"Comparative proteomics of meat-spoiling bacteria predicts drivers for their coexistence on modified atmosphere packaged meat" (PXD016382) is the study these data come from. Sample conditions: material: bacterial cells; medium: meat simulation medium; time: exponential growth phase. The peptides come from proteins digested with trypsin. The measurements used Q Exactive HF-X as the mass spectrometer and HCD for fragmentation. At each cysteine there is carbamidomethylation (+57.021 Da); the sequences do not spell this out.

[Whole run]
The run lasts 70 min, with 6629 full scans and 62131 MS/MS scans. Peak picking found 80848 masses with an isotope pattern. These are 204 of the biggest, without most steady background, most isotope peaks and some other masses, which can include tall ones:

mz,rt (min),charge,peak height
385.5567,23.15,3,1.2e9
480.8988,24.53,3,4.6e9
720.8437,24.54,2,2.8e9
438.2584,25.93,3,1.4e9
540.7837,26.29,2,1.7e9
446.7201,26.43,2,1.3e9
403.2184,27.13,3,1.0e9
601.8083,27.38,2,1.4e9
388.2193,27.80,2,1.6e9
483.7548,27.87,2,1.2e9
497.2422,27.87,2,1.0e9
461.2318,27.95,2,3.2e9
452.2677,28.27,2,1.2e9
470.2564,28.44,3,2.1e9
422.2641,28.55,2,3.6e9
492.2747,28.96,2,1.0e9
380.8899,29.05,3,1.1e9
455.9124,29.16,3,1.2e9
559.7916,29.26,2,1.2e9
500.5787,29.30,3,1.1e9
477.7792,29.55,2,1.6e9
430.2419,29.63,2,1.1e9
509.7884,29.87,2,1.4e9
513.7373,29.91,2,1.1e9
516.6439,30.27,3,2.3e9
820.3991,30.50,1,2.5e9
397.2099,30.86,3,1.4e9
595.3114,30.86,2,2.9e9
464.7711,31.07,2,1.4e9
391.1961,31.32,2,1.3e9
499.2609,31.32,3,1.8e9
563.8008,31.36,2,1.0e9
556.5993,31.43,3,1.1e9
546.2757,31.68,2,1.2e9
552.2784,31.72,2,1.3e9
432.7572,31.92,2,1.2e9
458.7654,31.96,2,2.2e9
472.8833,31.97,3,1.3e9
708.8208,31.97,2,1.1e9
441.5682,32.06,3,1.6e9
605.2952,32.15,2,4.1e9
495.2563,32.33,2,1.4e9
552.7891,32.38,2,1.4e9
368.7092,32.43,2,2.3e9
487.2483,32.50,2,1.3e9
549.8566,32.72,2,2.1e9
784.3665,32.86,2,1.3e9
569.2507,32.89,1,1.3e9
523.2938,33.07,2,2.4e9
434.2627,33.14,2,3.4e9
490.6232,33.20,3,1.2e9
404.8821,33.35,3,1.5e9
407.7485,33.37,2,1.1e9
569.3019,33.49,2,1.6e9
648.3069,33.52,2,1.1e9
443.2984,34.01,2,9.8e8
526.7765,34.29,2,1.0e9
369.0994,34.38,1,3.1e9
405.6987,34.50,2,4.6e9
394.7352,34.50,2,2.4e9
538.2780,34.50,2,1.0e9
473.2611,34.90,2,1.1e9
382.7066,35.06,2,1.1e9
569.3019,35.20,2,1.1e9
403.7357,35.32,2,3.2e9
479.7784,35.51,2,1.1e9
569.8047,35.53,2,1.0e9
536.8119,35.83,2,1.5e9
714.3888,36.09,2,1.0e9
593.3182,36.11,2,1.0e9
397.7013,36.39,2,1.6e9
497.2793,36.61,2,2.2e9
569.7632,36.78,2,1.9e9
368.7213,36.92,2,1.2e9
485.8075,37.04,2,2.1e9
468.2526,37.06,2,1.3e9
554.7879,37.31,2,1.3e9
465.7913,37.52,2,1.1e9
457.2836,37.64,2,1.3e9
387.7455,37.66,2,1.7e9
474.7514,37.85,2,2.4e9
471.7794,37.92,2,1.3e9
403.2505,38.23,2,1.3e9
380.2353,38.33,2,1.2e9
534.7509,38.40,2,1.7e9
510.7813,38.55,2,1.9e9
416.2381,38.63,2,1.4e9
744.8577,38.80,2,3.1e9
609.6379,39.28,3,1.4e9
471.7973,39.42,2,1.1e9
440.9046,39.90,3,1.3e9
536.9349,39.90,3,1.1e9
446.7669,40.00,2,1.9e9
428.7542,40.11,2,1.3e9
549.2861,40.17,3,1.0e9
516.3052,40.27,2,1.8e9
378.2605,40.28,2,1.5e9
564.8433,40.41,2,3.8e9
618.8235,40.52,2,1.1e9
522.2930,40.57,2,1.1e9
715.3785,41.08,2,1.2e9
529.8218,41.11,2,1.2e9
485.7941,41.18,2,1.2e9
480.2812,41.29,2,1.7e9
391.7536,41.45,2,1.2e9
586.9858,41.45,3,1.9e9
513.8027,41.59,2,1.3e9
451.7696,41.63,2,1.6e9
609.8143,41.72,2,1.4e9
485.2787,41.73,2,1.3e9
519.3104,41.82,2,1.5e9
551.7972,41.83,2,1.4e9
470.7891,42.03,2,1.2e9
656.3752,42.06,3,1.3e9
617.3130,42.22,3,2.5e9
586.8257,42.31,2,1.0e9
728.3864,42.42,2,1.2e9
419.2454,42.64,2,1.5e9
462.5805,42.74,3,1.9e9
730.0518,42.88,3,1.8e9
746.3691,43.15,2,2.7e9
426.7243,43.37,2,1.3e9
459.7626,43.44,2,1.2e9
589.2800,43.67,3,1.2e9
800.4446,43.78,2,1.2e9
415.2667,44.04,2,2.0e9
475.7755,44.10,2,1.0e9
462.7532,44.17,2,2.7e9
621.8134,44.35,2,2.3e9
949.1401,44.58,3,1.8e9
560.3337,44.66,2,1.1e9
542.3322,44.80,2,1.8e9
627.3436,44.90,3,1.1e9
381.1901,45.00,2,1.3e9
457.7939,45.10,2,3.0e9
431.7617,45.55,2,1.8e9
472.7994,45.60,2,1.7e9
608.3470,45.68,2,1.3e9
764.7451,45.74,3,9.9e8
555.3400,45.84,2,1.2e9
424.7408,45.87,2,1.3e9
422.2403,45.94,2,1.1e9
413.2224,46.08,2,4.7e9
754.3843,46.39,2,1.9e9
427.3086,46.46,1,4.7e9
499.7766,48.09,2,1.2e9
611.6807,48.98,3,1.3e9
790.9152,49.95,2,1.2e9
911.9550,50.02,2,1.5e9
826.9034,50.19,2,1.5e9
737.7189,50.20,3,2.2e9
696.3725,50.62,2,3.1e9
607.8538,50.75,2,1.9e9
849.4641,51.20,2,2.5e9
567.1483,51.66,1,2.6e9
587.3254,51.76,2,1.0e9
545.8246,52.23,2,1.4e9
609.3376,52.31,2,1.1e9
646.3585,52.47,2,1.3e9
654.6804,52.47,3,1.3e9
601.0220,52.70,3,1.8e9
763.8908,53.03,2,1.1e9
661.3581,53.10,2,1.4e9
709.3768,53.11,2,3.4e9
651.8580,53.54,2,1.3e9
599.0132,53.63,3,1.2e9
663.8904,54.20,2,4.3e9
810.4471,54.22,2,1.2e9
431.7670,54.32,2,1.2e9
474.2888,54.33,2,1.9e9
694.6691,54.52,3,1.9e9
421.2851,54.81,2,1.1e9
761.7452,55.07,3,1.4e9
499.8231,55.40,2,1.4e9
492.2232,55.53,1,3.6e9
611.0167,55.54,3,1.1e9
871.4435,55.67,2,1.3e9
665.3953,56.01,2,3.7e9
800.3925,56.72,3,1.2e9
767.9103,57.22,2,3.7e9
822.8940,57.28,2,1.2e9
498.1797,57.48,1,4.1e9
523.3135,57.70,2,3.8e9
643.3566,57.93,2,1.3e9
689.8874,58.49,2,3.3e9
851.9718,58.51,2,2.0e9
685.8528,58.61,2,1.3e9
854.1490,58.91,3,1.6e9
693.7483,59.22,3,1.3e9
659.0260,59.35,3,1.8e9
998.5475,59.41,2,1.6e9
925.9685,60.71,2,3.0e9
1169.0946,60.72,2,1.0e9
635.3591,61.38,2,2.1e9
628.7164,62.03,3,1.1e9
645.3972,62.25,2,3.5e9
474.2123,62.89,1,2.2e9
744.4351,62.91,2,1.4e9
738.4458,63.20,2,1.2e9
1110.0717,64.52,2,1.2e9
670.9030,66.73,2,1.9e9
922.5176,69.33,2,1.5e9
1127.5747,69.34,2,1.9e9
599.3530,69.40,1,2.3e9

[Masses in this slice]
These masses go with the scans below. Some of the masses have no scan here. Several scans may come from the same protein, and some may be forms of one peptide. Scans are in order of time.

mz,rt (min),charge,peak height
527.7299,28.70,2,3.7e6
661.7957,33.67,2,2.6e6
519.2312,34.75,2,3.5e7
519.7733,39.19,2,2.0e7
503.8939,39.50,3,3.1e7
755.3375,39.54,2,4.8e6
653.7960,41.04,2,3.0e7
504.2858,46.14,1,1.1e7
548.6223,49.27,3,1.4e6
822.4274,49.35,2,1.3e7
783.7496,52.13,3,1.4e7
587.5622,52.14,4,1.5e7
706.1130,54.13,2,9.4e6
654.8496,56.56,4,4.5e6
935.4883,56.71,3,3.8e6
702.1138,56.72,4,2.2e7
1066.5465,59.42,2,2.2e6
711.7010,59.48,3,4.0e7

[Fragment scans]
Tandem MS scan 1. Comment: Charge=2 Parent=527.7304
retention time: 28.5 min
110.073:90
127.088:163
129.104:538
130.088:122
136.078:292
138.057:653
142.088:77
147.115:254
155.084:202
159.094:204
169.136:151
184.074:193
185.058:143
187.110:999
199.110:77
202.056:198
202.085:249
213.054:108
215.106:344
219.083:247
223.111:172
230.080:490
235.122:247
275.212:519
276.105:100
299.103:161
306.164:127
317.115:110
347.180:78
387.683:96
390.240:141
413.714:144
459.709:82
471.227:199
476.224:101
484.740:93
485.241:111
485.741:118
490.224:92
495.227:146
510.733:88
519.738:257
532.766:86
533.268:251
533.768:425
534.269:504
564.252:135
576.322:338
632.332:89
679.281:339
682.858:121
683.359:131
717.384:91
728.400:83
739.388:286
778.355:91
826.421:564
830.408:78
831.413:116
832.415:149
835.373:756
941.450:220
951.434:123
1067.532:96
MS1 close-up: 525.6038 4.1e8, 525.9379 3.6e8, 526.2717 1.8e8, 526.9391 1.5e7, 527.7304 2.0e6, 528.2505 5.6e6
Possible sequences:
1. AM[+15.9949]GVDEEMR via the M+1 peak - 0.85
Labelled peaks: 155.08 -> b2-CH4SO, 219.08 -> b2, 276.11 -> b3, 306.16 -> y2, 495.23 -> precursor-CH4SO^2, 564.25 -> y4, 679.28 -> y5, 778.36 -> y6, 835.37 -> y7

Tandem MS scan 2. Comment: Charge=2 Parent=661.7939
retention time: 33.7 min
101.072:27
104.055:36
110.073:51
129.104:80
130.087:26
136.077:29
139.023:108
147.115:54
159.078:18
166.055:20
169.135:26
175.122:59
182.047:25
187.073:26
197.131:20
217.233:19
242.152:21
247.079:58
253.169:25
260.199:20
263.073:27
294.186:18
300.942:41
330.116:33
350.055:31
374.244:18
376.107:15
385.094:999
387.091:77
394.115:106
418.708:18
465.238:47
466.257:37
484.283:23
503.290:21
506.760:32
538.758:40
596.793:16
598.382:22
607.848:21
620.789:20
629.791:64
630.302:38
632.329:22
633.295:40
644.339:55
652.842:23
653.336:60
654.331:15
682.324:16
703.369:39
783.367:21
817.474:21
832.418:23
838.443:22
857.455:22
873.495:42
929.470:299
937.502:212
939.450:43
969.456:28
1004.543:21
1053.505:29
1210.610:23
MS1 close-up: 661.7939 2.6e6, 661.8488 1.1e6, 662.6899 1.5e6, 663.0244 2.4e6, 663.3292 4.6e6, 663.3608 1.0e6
Possible sequences:
1. MDM[+15.9949]PEAEENLK - 0.98
Labelled peaks: 104.06 -> imm(M), 129.10 -> y1-H2O, 130.09 -> y1-NH3, 147.12 -> y1, 247.08 -> b2, 260.20 -> y2, 330.12 -> b3-CH4SO, 374.24 -> y3, 376.11 -> b3-H2O, 394.12 -> b3, 465.24 -> y8^2, 503.29 -> y4, 506.76 -> y9-CH4SO^2, 538.76 -> y9^2, 629.79 -> precursor-CH4SO^2, 632.33 -> y5, 703.37 -> y6, 832.42 -> y7, 929.47 -> y8

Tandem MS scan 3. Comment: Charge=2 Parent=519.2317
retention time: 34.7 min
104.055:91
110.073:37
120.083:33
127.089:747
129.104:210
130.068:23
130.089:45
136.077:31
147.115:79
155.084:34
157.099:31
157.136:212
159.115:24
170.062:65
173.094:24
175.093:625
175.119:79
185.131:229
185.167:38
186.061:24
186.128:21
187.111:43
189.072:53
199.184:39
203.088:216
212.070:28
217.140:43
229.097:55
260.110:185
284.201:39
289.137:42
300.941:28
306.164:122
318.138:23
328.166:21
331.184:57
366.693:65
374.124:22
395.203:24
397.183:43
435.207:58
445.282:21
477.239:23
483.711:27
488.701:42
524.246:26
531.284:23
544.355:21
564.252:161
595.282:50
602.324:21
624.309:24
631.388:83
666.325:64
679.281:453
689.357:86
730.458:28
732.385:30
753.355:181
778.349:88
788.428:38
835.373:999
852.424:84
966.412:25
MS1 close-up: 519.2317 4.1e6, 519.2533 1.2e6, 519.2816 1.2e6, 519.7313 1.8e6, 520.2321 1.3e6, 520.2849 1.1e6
Possible sequences:
1. AMGVDEEMR - 0.99
Labelled peaks: 104.06 -> imm(M), 129.10 -> int. GV-CO, 157.10 -> int. GV, 175.09 -> a2, 175.12 -> y1, 189.07 -> int. MG, 203.09 -> b2, 260.11 -> b3, 289.14 -> y2-NH3, 306.16 -> y2, 374.12 -> int. DEE, 435.21 -> y3, 483.71 -> y8^2, 564.25 -> y4, 679.28 -> y5, 778.35 -> y6, 835.37 -> y7, 966.41 -> y8
Probable co-eluting peptide: ALVSAAEM[+15.9949]TK, 2+, precursor 518.78. Ions: 147.12 -> y1, 185.13 -> b2, 284.20 -> b3, 395.20 -> y3, 524.25 -> y4, 595.28 -> y5, 666.33 -> y6, 753.36 -> y7, 852.42 -> y8

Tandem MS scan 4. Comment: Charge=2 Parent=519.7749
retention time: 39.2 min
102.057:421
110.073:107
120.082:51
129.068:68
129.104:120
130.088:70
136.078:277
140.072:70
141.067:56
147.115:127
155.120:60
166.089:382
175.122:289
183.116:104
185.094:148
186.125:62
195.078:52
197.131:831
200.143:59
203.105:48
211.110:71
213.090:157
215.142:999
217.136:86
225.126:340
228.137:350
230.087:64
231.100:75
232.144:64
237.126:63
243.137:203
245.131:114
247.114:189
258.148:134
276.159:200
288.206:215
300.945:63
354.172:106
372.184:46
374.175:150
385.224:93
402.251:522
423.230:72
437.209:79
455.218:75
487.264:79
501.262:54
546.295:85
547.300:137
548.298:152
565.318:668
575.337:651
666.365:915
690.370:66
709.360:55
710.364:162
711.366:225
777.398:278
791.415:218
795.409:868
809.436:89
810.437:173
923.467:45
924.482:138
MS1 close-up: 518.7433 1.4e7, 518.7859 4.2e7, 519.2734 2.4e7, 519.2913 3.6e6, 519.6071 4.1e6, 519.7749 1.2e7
Possible sequences:
1. ELETYNLR via the M+1 peak - 0.99
Labelled peaks: 102.06 -> a1, 136.08 -> imm(Y), 175.12 -> y1, 200.14 -> int. NL-CO, 203.11 -> int. ET-CO, 213.09 -> int. ET-H2O, 215.14 -> a2, 225.13 -> b2-H2O, 228.14 -> int. NL, 231.10 -> int. ET, 243.14 -> b2, 288.21 -> y2, 354.17 -> b3-H2O, 372.18 -> b3, 385.22 -> y3-NH3, 402.25 -> y3, 455.22 -> b4-H2O, 565.32 -> y4, 666.37 -> y5, 777.40 -> y6-H2O, 795.41 -> y6

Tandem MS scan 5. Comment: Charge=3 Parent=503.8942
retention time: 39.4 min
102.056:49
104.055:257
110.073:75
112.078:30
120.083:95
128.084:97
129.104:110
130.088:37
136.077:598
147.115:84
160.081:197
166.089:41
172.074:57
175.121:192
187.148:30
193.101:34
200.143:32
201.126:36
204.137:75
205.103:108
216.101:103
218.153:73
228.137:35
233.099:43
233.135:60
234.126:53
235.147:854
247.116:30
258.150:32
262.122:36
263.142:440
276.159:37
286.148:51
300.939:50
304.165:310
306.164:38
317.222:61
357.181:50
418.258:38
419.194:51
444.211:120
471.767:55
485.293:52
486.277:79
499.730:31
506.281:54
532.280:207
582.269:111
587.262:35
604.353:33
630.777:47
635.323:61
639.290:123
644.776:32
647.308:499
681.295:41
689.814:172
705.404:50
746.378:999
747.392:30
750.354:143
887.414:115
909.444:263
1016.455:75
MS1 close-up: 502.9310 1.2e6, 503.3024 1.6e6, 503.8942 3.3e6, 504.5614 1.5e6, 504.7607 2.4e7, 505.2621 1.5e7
Possible sequences:
1. MTNFEHDESIMR - 0.99
Labelled peaks: 102.06 -> imm(E), 104.06 -> imm(M), 110.07 -> imm(H), 120.08 -> imm(F), 175.12 -> y1, 205.10 -> a2, 233.10 -> b2, 306.16 -> y2, 444.21 -> y7^2, 499.73 -> y8-H2O^2, 506.28 -> y4, 582.27 -> y9^2, 630.78 -> y10-NH3^2, 635.32 -> y5, 639.29 -> y10^2, 681.30 -> y11-NH3^2, 689.81 -> y11^2, 750.35 -> y6, 887.41 -> y7, 1016.46 -> y8
Probable co-eluting peptide: VYVDIDER, 2+, precursor 504.76. Ions: 263.14 -> b2, 304.17 -> y2, 419.19 -> y3, 532.28 -> y4, 647.31 -> y5, 746.38 -> y6, 909.44 -> y7

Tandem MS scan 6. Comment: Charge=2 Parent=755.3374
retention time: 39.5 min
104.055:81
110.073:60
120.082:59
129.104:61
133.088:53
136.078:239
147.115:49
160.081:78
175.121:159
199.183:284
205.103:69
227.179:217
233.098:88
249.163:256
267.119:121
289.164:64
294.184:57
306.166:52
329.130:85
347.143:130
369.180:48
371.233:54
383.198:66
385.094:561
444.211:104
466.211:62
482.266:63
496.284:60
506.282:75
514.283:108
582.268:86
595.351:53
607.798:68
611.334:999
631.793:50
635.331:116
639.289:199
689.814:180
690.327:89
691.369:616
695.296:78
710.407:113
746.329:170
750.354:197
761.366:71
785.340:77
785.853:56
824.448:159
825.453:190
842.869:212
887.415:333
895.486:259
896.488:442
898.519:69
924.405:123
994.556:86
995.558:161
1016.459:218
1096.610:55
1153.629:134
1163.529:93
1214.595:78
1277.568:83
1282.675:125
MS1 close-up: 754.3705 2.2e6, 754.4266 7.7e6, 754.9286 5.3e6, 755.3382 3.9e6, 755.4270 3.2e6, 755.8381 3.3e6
Same neutral mass as scan 5, in a different charge state and at about the same time. The peaks in common include that scan's y5, y6, y7, y7^2, y8, y9^2, y10^2 and y11^2.
Possible sequences:
1. MTNFEHDESIMR - 0.99
Labelled peaks: 104.06 -> imm(M), 110.07 -> imm(H), 120.08 -> imm(F), 175.12 -> y1, 205.10 -> a2, 233.10 -> b2, 306.17 -> y2, 329.13 -> b3-H2O, 347.14 -> b3, 444.21 -> y7^2, 506.28 -> y4, 582.27 -> y9^2, 635.33 -> y5, 639.29 -> y10^2, 689.81 -> y11^2, 746.33 -> precursor-H2O^2, 750.35 -> y6, 887.42 -> y7, 1016.46 -> y8, 1163.53 -> y9, 1277.57 -> y10
Probable co-eluting peptide: ILEGTVANVPPQGGR, 2+, precursor 754.43. Ions: 227.18 -> b2, 289.16 -> y3, 514.28 -> y5, 611.33 -> y6, 710.41 -> y7, 824.45 -> y8, 895.49 -> y9, 994.56 -> y10

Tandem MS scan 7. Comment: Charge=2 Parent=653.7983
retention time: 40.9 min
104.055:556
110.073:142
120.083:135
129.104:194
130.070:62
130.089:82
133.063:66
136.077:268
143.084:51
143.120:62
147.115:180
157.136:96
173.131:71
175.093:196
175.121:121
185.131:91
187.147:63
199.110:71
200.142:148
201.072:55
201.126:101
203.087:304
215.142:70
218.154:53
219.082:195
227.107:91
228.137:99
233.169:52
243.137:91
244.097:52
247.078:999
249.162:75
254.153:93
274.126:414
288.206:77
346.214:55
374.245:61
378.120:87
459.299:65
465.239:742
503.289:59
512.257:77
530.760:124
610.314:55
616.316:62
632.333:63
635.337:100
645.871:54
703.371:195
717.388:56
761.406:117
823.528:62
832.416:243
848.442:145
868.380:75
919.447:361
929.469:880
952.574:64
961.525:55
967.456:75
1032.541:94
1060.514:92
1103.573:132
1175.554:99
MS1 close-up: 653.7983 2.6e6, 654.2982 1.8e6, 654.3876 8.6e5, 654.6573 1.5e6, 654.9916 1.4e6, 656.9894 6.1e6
Compared with scan 2, this peptide measures about 15.99 Da lighter. Recurring here: scan 2's y1, y3, y4, y5, y6, y7, y8 and y8^2. Shifted by that mass, divided by the ion's charge: scan 2's b3 to 378.12, y9^2 to 530.76.
Possible sequences:
1. MDMPEAEENLK - 0.99
Labelled peaks: 104.06 -> imm(M), 129.10 -> y1-H2O, 130.09 -> y1-NH3, 147.12 -> y1, 199.11 -> int. PE-CO, 200.14 -> int. NL-CO, 219.08 -> a2, 227.11 -> int. PE, 228.14 -> int. NL, 244.10 -> int. EN, 247.08 -> b2, 374.25 -> y3, 378.12 -> b3, 465.24 -> y8^2, 503.29 -> y4, 530.76 -> y9^2, 632.33 -> y5, 703.37 -> y6, 832.42 -> y7, 929.47 -> y8, 1060.51 -> y9
Probable co-eluting peptide: MAALSDEELQAK, 2+, precursor 653.33. Ions: 203.09 -> b2, 218.15 -> y2, 274.13 -> b3, 346.21 -> y3, 459.30 -> y4, 717.39 -> y6, 919.45 -> y8, 1032.54 -> y9, 1103.57 -> y10

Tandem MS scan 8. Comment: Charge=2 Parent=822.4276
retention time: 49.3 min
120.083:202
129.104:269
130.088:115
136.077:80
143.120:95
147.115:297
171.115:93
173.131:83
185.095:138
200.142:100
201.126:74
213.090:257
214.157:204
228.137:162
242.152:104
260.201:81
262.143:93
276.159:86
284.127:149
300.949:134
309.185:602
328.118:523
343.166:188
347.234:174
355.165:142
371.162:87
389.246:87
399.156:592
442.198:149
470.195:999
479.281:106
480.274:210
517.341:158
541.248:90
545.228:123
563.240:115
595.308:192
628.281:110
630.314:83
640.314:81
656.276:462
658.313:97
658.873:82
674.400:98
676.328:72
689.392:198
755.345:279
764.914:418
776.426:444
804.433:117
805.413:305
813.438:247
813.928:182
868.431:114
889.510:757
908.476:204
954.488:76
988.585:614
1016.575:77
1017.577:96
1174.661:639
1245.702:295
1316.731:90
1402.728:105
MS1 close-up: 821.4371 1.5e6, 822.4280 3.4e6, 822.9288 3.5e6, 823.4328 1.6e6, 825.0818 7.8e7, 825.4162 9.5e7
Possible sequences:
1. DPDAAWVLSGDKLEK - 0.99
Labelled peaks: 129.10 -> y1-H2O, 130.09 -> y1-NH3, 147.12 -> y1, 173.13 -> int. LS-CO, 185.10 -> a2, 201.13 -> int. LS, 213.09 -> b2, 276.16 -> y2, 284.13 -> int. PDA, 328.12 -> b3, 355.17 -> int. PDAA, 371.16 -> a4, 389.25 -> y3, 399.16 -> b4, 442.20 -> a5, 470.20 -> b5, 517.34 -> y4, 541.25 -> int. PDAAW, 628.28 -> a6, 640.31 -> int. PDAAWV, 656.28 -> b6, 658.87 -> y12^2, 689.39 -> y6, 755.35 -> b7, 764.91 -> y14^2, 776.43 -> y7, 868.43 -> b8, 889.51 -> y8, 988.59 -> y9, 1174.66 -> y10, 1245.70 -> y11, 1316.73 -> y12

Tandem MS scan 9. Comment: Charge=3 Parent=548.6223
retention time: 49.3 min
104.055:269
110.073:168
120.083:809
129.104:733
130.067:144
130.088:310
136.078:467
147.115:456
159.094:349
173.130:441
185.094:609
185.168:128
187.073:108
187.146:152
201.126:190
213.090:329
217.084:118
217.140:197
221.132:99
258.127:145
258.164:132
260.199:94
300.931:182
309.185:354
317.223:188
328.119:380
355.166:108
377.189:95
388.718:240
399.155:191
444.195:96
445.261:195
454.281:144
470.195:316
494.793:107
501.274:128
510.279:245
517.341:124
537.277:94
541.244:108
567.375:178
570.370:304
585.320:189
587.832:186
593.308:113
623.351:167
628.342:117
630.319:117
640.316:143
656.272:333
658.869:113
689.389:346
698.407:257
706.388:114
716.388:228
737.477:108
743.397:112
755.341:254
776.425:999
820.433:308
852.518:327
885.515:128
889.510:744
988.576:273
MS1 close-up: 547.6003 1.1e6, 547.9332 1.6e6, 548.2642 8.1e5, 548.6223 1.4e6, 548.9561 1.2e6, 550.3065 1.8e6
The same neutral mass as scan 8, in a different charge state and at about the same time. Shared peaks include that scan's b7, y1, y4, y6, y7, y8, y9 and y12^2.
Possible sequences:
1. DPDAAWVLSGDKLEK - 0.98
Labelled peaks: 129.10 -> y1-H2O, 130.07 -> y2-NH3^2, 130.09 -> y1-NH3, 147.12 -> y1, 159.09 -> imm(W), 173.13 -> int. LS-CO, 185.09 -> a2, 187.07 -> int. DA, 201.13 -> int. LS, 213.09 -> b2, 258.13 -> int. AW, 328.12 -> b3, 355.17 -> int. PDAA, 388.72 -> y7^2, 399.16 -> b4, 444.20 -> int. DAAW, 445.26 -> y8^2, 470.20 -> b5, 494.79 -> y9^2, 510.28 -> y14^3, 517.34 -> y4, 541.24 -> int. PDAAW, 587.83 -> y10^2, 623.35 -> y11^2, 640.32 -> int. PDAAWV, 656.27 -> b6, 658.87 -> y12^2, 689.39 -> y6, 716.39 -> y13^2, 755.34 -> b7, 776.43 -> y7, 889.51 -> y8, 988.58 -> y9

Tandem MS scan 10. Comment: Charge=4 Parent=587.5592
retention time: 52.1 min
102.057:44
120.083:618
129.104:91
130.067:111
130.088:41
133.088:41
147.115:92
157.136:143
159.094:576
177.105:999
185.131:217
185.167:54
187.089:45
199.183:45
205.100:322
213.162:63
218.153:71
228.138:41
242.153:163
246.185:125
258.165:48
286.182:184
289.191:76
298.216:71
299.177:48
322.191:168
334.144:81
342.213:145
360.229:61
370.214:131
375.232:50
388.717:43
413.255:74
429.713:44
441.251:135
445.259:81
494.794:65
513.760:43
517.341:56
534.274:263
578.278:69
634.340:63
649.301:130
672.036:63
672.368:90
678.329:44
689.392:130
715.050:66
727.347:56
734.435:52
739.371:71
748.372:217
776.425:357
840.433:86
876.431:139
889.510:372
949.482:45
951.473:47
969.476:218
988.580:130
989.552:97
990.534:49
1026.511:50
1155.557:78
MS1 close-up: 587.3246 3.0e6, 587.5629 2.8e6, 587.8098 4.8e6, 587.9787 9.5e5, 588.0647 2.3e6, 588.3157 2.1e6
Against scan 9, the neutral mass is about 703.36 Da heavier. Shared peaks include that scan's y4, y6, y7, y7^2, y8, y8^2, y9 and y9^2.
Possible sequences:
1. GFEITRDPDAAWVLSGDKLEK - 0.90
Labelled peaks: 102.06 -> imm(E), 120.08 -> imm(F), 129.10 -> y1-H2O, 130.09 -> y1-NH3, 147.12 -> y1, 159.09 -> imm(W), 177.11 -> a2, 185.17 -> int. VL-CO, 187.09 -> b2-H2O, 205.10 -> b2, 213.16 -> int. VL, 334.14 -> b3, 388.72 -> y7^2, 445.26 -> y8^2, 494.79 -> y9^2, 517.34 -> y4, 578.28 -> b11-H2O^2, 634.34 -> y17^3, 672.04 -> y18^3, 672.37 -> y6-NH3, 689.39 -> y6, 715.05 -> y19^3, 776.43 -> y7, 889.51 -> y8, 988.58 -> y9, 1155.56 -> b11-H2O
Probable co-eluting peptide: ALLQVDPDFR, 2+, precursor 587.32. Ions: 185.13 -> b2, 298.22 -> b3, 322.19 -> y2, 534.27 -> y4, 649.30 -> y5, 748.37 -> y6, 876.43 -> y7

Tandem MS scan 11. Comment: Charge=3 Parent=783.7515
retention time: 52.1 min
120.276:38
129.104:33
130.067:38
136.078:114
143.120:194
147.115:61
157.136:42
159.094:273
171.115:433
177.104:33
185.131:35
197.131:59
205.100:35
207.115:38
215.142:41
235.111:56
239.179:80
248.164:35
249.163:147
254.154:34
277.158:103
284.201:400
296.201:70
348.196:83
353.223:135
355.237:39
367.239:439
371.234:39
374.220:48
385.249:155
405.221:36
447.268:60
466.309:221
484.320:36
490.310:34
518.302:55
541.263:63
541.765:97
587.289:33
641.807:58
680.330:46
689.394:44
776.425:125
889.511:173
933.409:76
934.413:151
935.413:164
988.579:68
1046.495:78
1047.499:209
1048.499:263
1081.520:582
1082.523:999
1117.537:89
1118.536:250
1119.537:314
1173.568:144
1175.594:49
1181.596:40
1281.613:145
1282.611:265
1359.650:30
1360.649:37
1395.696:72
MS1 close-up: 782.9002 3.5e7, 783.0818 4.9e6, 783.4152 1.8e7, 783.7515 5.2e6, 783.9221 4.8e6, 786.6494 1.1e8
Possible sequences:
1. GFEITRDPDAAWVLSGDKLEK via the M+2 peak - 0.90
Labelled peaks: 129.10 -> y1-H2O, 147.12 -> y1, 159.09 -> imm(W), 177.10 -> a2, 205.10 -> b2, 371.23 -> y3-H2O, 587.29 -> b11^2, 680.33 -> b12^2, 689.39 -> y6, 776.43 -> y7, 889.51 -> y8, 988.58 -> y9, 1173.57 -> b11, 1359.65 -> b12, 1360.65 -> b12 iso1

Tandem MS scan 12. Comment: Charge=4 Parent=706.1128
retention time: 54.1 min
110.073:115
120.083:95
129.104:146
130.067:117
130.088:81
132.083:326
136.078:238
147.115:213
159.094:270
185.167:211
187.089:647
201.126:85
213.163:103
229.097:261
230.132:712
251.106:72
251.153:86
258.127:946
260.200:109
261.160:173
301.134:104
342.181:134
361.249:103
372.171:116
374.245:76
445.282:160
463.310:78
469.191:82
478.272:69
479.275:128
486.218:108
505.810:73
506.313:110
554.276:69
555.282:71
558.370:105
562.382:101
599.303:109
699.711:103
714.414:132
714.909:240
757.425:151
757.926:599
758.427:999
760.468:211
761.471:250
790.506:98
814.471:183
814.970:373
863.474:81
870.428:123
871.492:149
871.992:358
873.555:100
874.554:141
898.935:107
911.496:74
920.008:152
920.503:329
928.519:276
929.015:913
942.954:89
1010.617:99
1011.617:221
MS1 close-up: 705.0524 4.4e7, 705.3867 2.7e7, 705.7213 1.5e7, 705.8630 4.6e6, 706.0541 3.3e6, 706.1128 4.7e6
Possible sequences:
1. VILHVIDM[+15.9949]SGSEGRDPFDDYLAINK via the M+1 peak - 0.90
Labelled peaks: 110.07 -> imm(H), 120.08 -> imm(F), 129.10 -> y1-H2O, 130.09 -> y1-NH3, 136.08 -> imm(Y), 147.12 -> y1, 185.17 -> a2, 213.16 -> b2, 261.16 -> y2, 374.25 -> y3, 445.28 -> y4, 463.31 -> b4, 558.37 -> y5, 562.38 -> b5, 870.43 -> y15^2, 898.94 -> y16^2

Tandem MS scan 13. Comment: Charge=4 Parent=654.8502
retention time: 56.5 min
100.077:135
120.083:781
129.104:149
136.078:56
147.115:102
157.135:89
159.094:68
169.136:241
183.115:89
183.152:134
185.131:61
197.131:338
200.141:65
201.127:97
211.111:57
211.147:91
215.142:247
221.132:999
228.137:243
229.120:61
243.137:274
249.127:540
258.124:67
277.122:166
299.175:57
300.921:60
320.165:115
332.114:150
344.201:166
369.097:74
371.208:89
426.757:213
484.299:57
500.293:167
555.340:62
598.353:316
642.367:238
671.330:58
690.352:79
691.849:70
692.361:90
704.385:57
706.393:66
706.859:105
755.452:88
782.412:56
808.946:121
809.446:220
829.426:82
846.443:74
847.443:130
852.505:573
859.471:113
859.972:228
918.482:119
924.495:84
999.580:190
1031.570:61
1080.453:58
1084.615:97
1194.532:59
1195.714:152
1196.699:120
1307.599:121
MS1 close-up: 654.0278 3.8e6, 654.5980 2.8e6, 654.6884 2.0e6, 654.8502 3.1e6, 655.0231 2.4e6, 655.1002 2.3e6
Possible sequences:
1. LNAGKTDEFTDDIPVFPISAISHK via the M+1 peak - 0.90
Labelled peaks: 120.08 -> imm(F), 129.10 -> y1-H2O, 147.12 -> y1, 200.14 -> a2, 211.11 -> b2-NH3, 228.14 -> b2, 299.18 -> b3, 332.11 -> int. TDD, 344.20 -> int. PVF, 371.21 -> y3, 426.76 -> y8^2, 484.30 -> b5, 500.29 -> y9^2, 598.35 -> y11^2, 642.37 -> y6, 755.45 -> y7, 852.51 -> y8, 999.58 -> y9, 1307.60 -> b12

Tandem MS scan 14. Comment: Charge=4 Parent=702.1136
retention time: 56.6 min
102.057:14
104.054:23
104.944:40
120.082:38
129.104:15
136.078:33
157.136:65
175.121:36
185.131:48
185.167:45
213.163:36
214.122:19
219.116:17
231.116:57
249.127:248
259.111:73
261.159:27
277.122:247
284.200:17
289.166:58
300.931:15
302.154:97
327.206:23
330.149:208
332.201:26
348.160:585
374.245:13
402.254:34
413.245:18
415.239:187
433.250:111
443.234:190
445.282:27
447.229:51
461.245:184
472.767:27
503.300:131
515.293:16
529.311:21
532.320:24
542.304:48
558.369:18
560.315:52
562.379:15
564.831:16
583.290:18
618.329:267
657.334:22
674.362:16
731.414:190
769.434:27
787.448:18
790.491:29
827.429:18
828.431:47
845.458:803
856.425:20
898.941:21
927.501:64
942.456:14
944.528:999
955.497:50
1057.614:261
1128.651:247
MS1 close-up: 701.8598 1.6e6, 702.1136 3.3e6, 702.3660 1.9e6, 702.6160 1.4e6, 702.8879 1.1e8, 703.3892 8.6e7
Possible sequences:
1. VILHVIDMSGSEGRDPFDDYLAINK via the M+1 peak - 0.90
Labelled peaks: 102.06 -> imm(E), 104.05 -> imm(M), 120.08 -> imm(F), 129.10 -> y1-H2O, 136.08 -> imm(Y), 185.17 -> a2, 213.16 -> b2, 261.16 -> y2, 374.25 -> y3, 445.28 -> y4, 558.37 -> y5, 562.38 -> b5, 790.49 -> b7, 898.94 -> y16^2, 942.46 -> y17^2

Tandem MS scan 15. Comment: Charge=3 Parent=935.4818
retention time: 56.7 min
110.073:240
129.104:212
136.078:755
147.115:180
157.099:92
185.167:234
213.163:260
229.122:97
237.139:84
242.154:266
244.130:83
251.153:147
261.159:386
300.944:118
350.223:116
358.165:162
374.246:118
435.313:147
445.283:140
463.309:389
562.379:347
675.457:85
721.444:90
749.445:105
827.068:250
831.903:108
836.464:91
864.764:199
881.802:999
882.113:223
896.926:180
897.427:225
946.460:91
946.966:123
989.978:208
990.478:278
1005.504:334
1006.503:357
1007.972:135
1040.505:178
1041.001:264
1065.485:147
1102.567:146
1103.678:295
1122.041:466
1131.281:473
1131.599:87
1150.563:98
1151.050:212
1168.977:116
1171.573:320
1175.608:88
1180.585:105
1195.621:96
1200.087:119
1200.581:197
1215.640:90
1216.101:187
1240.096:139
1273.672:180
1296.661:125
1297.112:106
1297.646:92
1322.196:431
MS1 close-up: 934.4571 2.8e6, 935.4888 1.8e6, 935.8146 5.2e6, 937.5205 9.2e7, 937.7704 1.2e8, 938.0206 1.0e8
Possible sequences:
1. VILHVIDMSGSEGRDPFDDYLAINK - 0.99
Labelled peaks: 110.07 -> imm(H), 129.10 -> y1-H2O, 136.08 -> imm(Y), 147.12 -> y1, 185.17 -> a2, 213.16 -> b2, 244.13 -> y2-NH3, 261.16 -> y2, 350.22 -> int. LHV, 374.25 -> y3, 435.31 -> a4, 445.28 -> y4, 463.31 -> b4, 562.38 -> b5, 675.46 -> b6, 721.44 -> y6, 827.07 -> y22^3, 836.46 -> y7, 864.76 -> y23^3, 1007.97 -> y18^2, 1065.49 -> y19^2, 1122.04 -> y20^2, 1171.57 -> y21^2, 1180.59 -> b21^2, 1195.62 -> y10, 1216.10 -> b22^2, 1240.10 -> y22^2

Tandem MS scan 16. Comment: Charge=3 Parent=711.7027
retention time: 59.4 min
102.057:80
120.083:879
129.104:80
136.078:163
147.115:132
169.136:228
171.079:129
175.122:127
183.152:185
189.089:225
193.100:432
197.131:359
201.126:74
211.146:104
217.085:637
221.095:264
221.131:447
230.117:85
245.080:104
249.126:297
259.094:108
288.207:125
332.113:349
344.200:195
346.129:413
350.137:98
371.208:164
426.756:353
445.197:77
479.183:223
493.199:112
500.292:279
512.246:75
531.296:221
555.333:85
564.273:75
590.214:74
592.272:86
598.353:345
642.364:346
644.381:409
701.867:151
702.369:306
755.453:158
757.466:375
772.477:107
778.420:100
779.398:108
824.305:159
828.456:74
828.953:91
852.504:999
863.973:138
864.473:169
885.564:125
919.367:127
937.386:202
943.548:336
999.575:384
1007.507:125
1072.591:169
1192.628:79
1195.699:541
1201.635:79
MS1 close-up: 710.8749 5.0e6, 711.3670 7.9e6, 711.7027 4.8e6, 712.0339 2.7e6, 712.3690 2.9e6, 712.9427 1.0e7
Possible sequences:
1. TDEFTDDIPVFPISAISHK via the M+1 peak - 0.99
Labelled peaks: 102.06 -> imm(E), 120.08 -> imm(F), 129.10 -> y1-H2O, 147.12 -> y1, 169.14 -> int. PV-CO, 183.15 -> int. IP-CO, 189.09 -> a2, 197.13 -> int. PV, 201.13 -> int. IS, 211.15 -> int. IP, 217.09 -> b2, 221.13 -> int. FT-CO, 245.08 -> int. DE, 249.13 -> int. FT, 332.11 -> int. TDD, 344.20 -> int. PVF, 346.13 -> b3, 371.21 -> y3, 426.76 -> y8^2, 445.20 -> int. TDDI, 479.18 -> int. FTDD, 493.20 -> b4, 500.29 -> y9^2, 555.33 -> y5, 598.35 -> y11^2, 642.36 -> y6, 755.45 -> y7, 824.31 -> b7, 852.50 -> y8, 937.39 -> b8, 999.58 -> y9, 1007.51 -> y18-NH3^2, 1195.70 -> y11

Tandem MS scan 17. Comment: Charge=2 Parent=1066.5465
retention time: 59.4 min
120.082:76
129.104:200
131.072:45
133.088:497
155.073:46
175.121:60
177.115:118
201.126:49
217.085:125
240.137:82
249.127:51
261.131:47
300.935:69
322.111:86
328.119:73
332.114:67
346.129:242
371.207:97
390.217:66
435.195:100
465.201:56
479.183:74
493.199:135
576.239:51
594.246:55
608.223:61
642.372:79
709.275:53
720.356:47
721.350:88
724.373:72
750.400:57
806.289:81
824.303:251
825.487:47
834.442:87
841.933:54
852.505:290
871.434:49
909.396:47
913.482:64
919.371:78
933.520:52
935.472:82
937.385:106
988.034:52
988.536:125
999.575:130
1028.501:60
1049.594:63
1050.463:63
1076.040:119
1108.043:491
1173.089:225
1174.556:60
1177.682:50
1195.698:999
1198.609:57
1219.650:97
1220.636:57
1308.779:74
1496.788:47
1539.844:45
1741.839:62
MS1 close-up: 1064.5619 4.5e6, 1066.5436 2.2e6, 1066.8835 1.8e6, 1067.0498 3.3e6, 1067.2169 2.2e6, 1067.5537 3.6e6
Possible sequences:
1. TDEFTDDIPVFPISAISHK - 0.99
Labelled peaks: 120.08 -> imm(F), 129.10 -> y1-H2O, 201.13 -> int. IS, 217.09 -> b2, 249.13 -> int. FT, 328.12 -> b3-H2O, 332.11 -> int. TDD, 346.13 -> b3, 371.21 -> y3, 465.20 -> a4, 479.18 -> int. FTDD, 493.20 -> b4, 576.24 -> b5-H2O, 594.25 -> b5, 709.28 -> b6, 806.29 -> b7-H2O, 824.30 -> b7, 852.51 -> y8, 909.40 -> a8, 919.37 -> b8-H2O, 937.39 -> b8, 999.58 -> y9, 1177.68 -> y11-H2O, 1195.70 -> y11, 1308.78 -> y12

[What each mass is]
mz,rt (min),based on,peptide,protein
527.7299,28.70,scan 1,AM[+15.9949]GVDEEMR via the M+1 peak,obgE
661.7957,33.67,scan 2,MDM[+15.9949]PEAEENLK,obgE
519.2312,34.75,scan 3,AMGVDEEMR,obgE
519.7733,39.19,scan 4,ELETYNLR via the M+1 peak,obgE
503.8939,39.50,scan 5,MTNFEHDESIMR,obgE
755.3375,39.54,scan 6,MTNFEHDESIMR,obgE
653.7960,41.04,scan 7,MDMPEAEENLK,obgE
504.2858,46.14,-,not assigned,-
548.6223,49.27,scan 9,DPDAAWVLSGDKLEK,obgE
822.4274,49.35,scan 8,DPDAAWVLSGDKLEK,obgE
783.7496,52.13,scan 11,GFEITRDPDAAWVLSGDKLEK via the M+2 peak,obgE
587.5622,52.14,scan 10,GFEITRDPDAAWVLSGDKLEK,obgE
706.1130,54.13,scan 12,VILHVIDM[+15.9949]SGSEGRDPFDDYLAINK via the M+1 peak,obgE
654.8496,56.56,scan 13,LNAGKTDEFTDDIPVFPISAISHK via the M+1 peak,obgE
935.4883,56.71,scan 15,VILHVIDMSGSEGRDPFDDYLAINK,obgE
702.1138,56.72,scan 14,VILHVIDMSGSEGRDPFDDYLAINK via the M+1 peak,obgE
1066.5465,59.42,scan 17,TDEFTDDIPVFPISAISHK,obgE
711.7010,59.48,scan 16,TDEFTDDIPVFPISAISHK via the M+1 peak,obgE

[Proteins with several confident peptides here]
- Scans 1, 2, 3, 4, 5, 6, 7, 8, 9, 10, 11, 12, 13, 14, 15, 16 and 17: 9 peptides of GTPase Obg (obgE, A0AAW9JWZ7). These scans cover residues 239-271, 284-294, 300-323, 364-384, 388-399 and 406-414 of its 435 residues.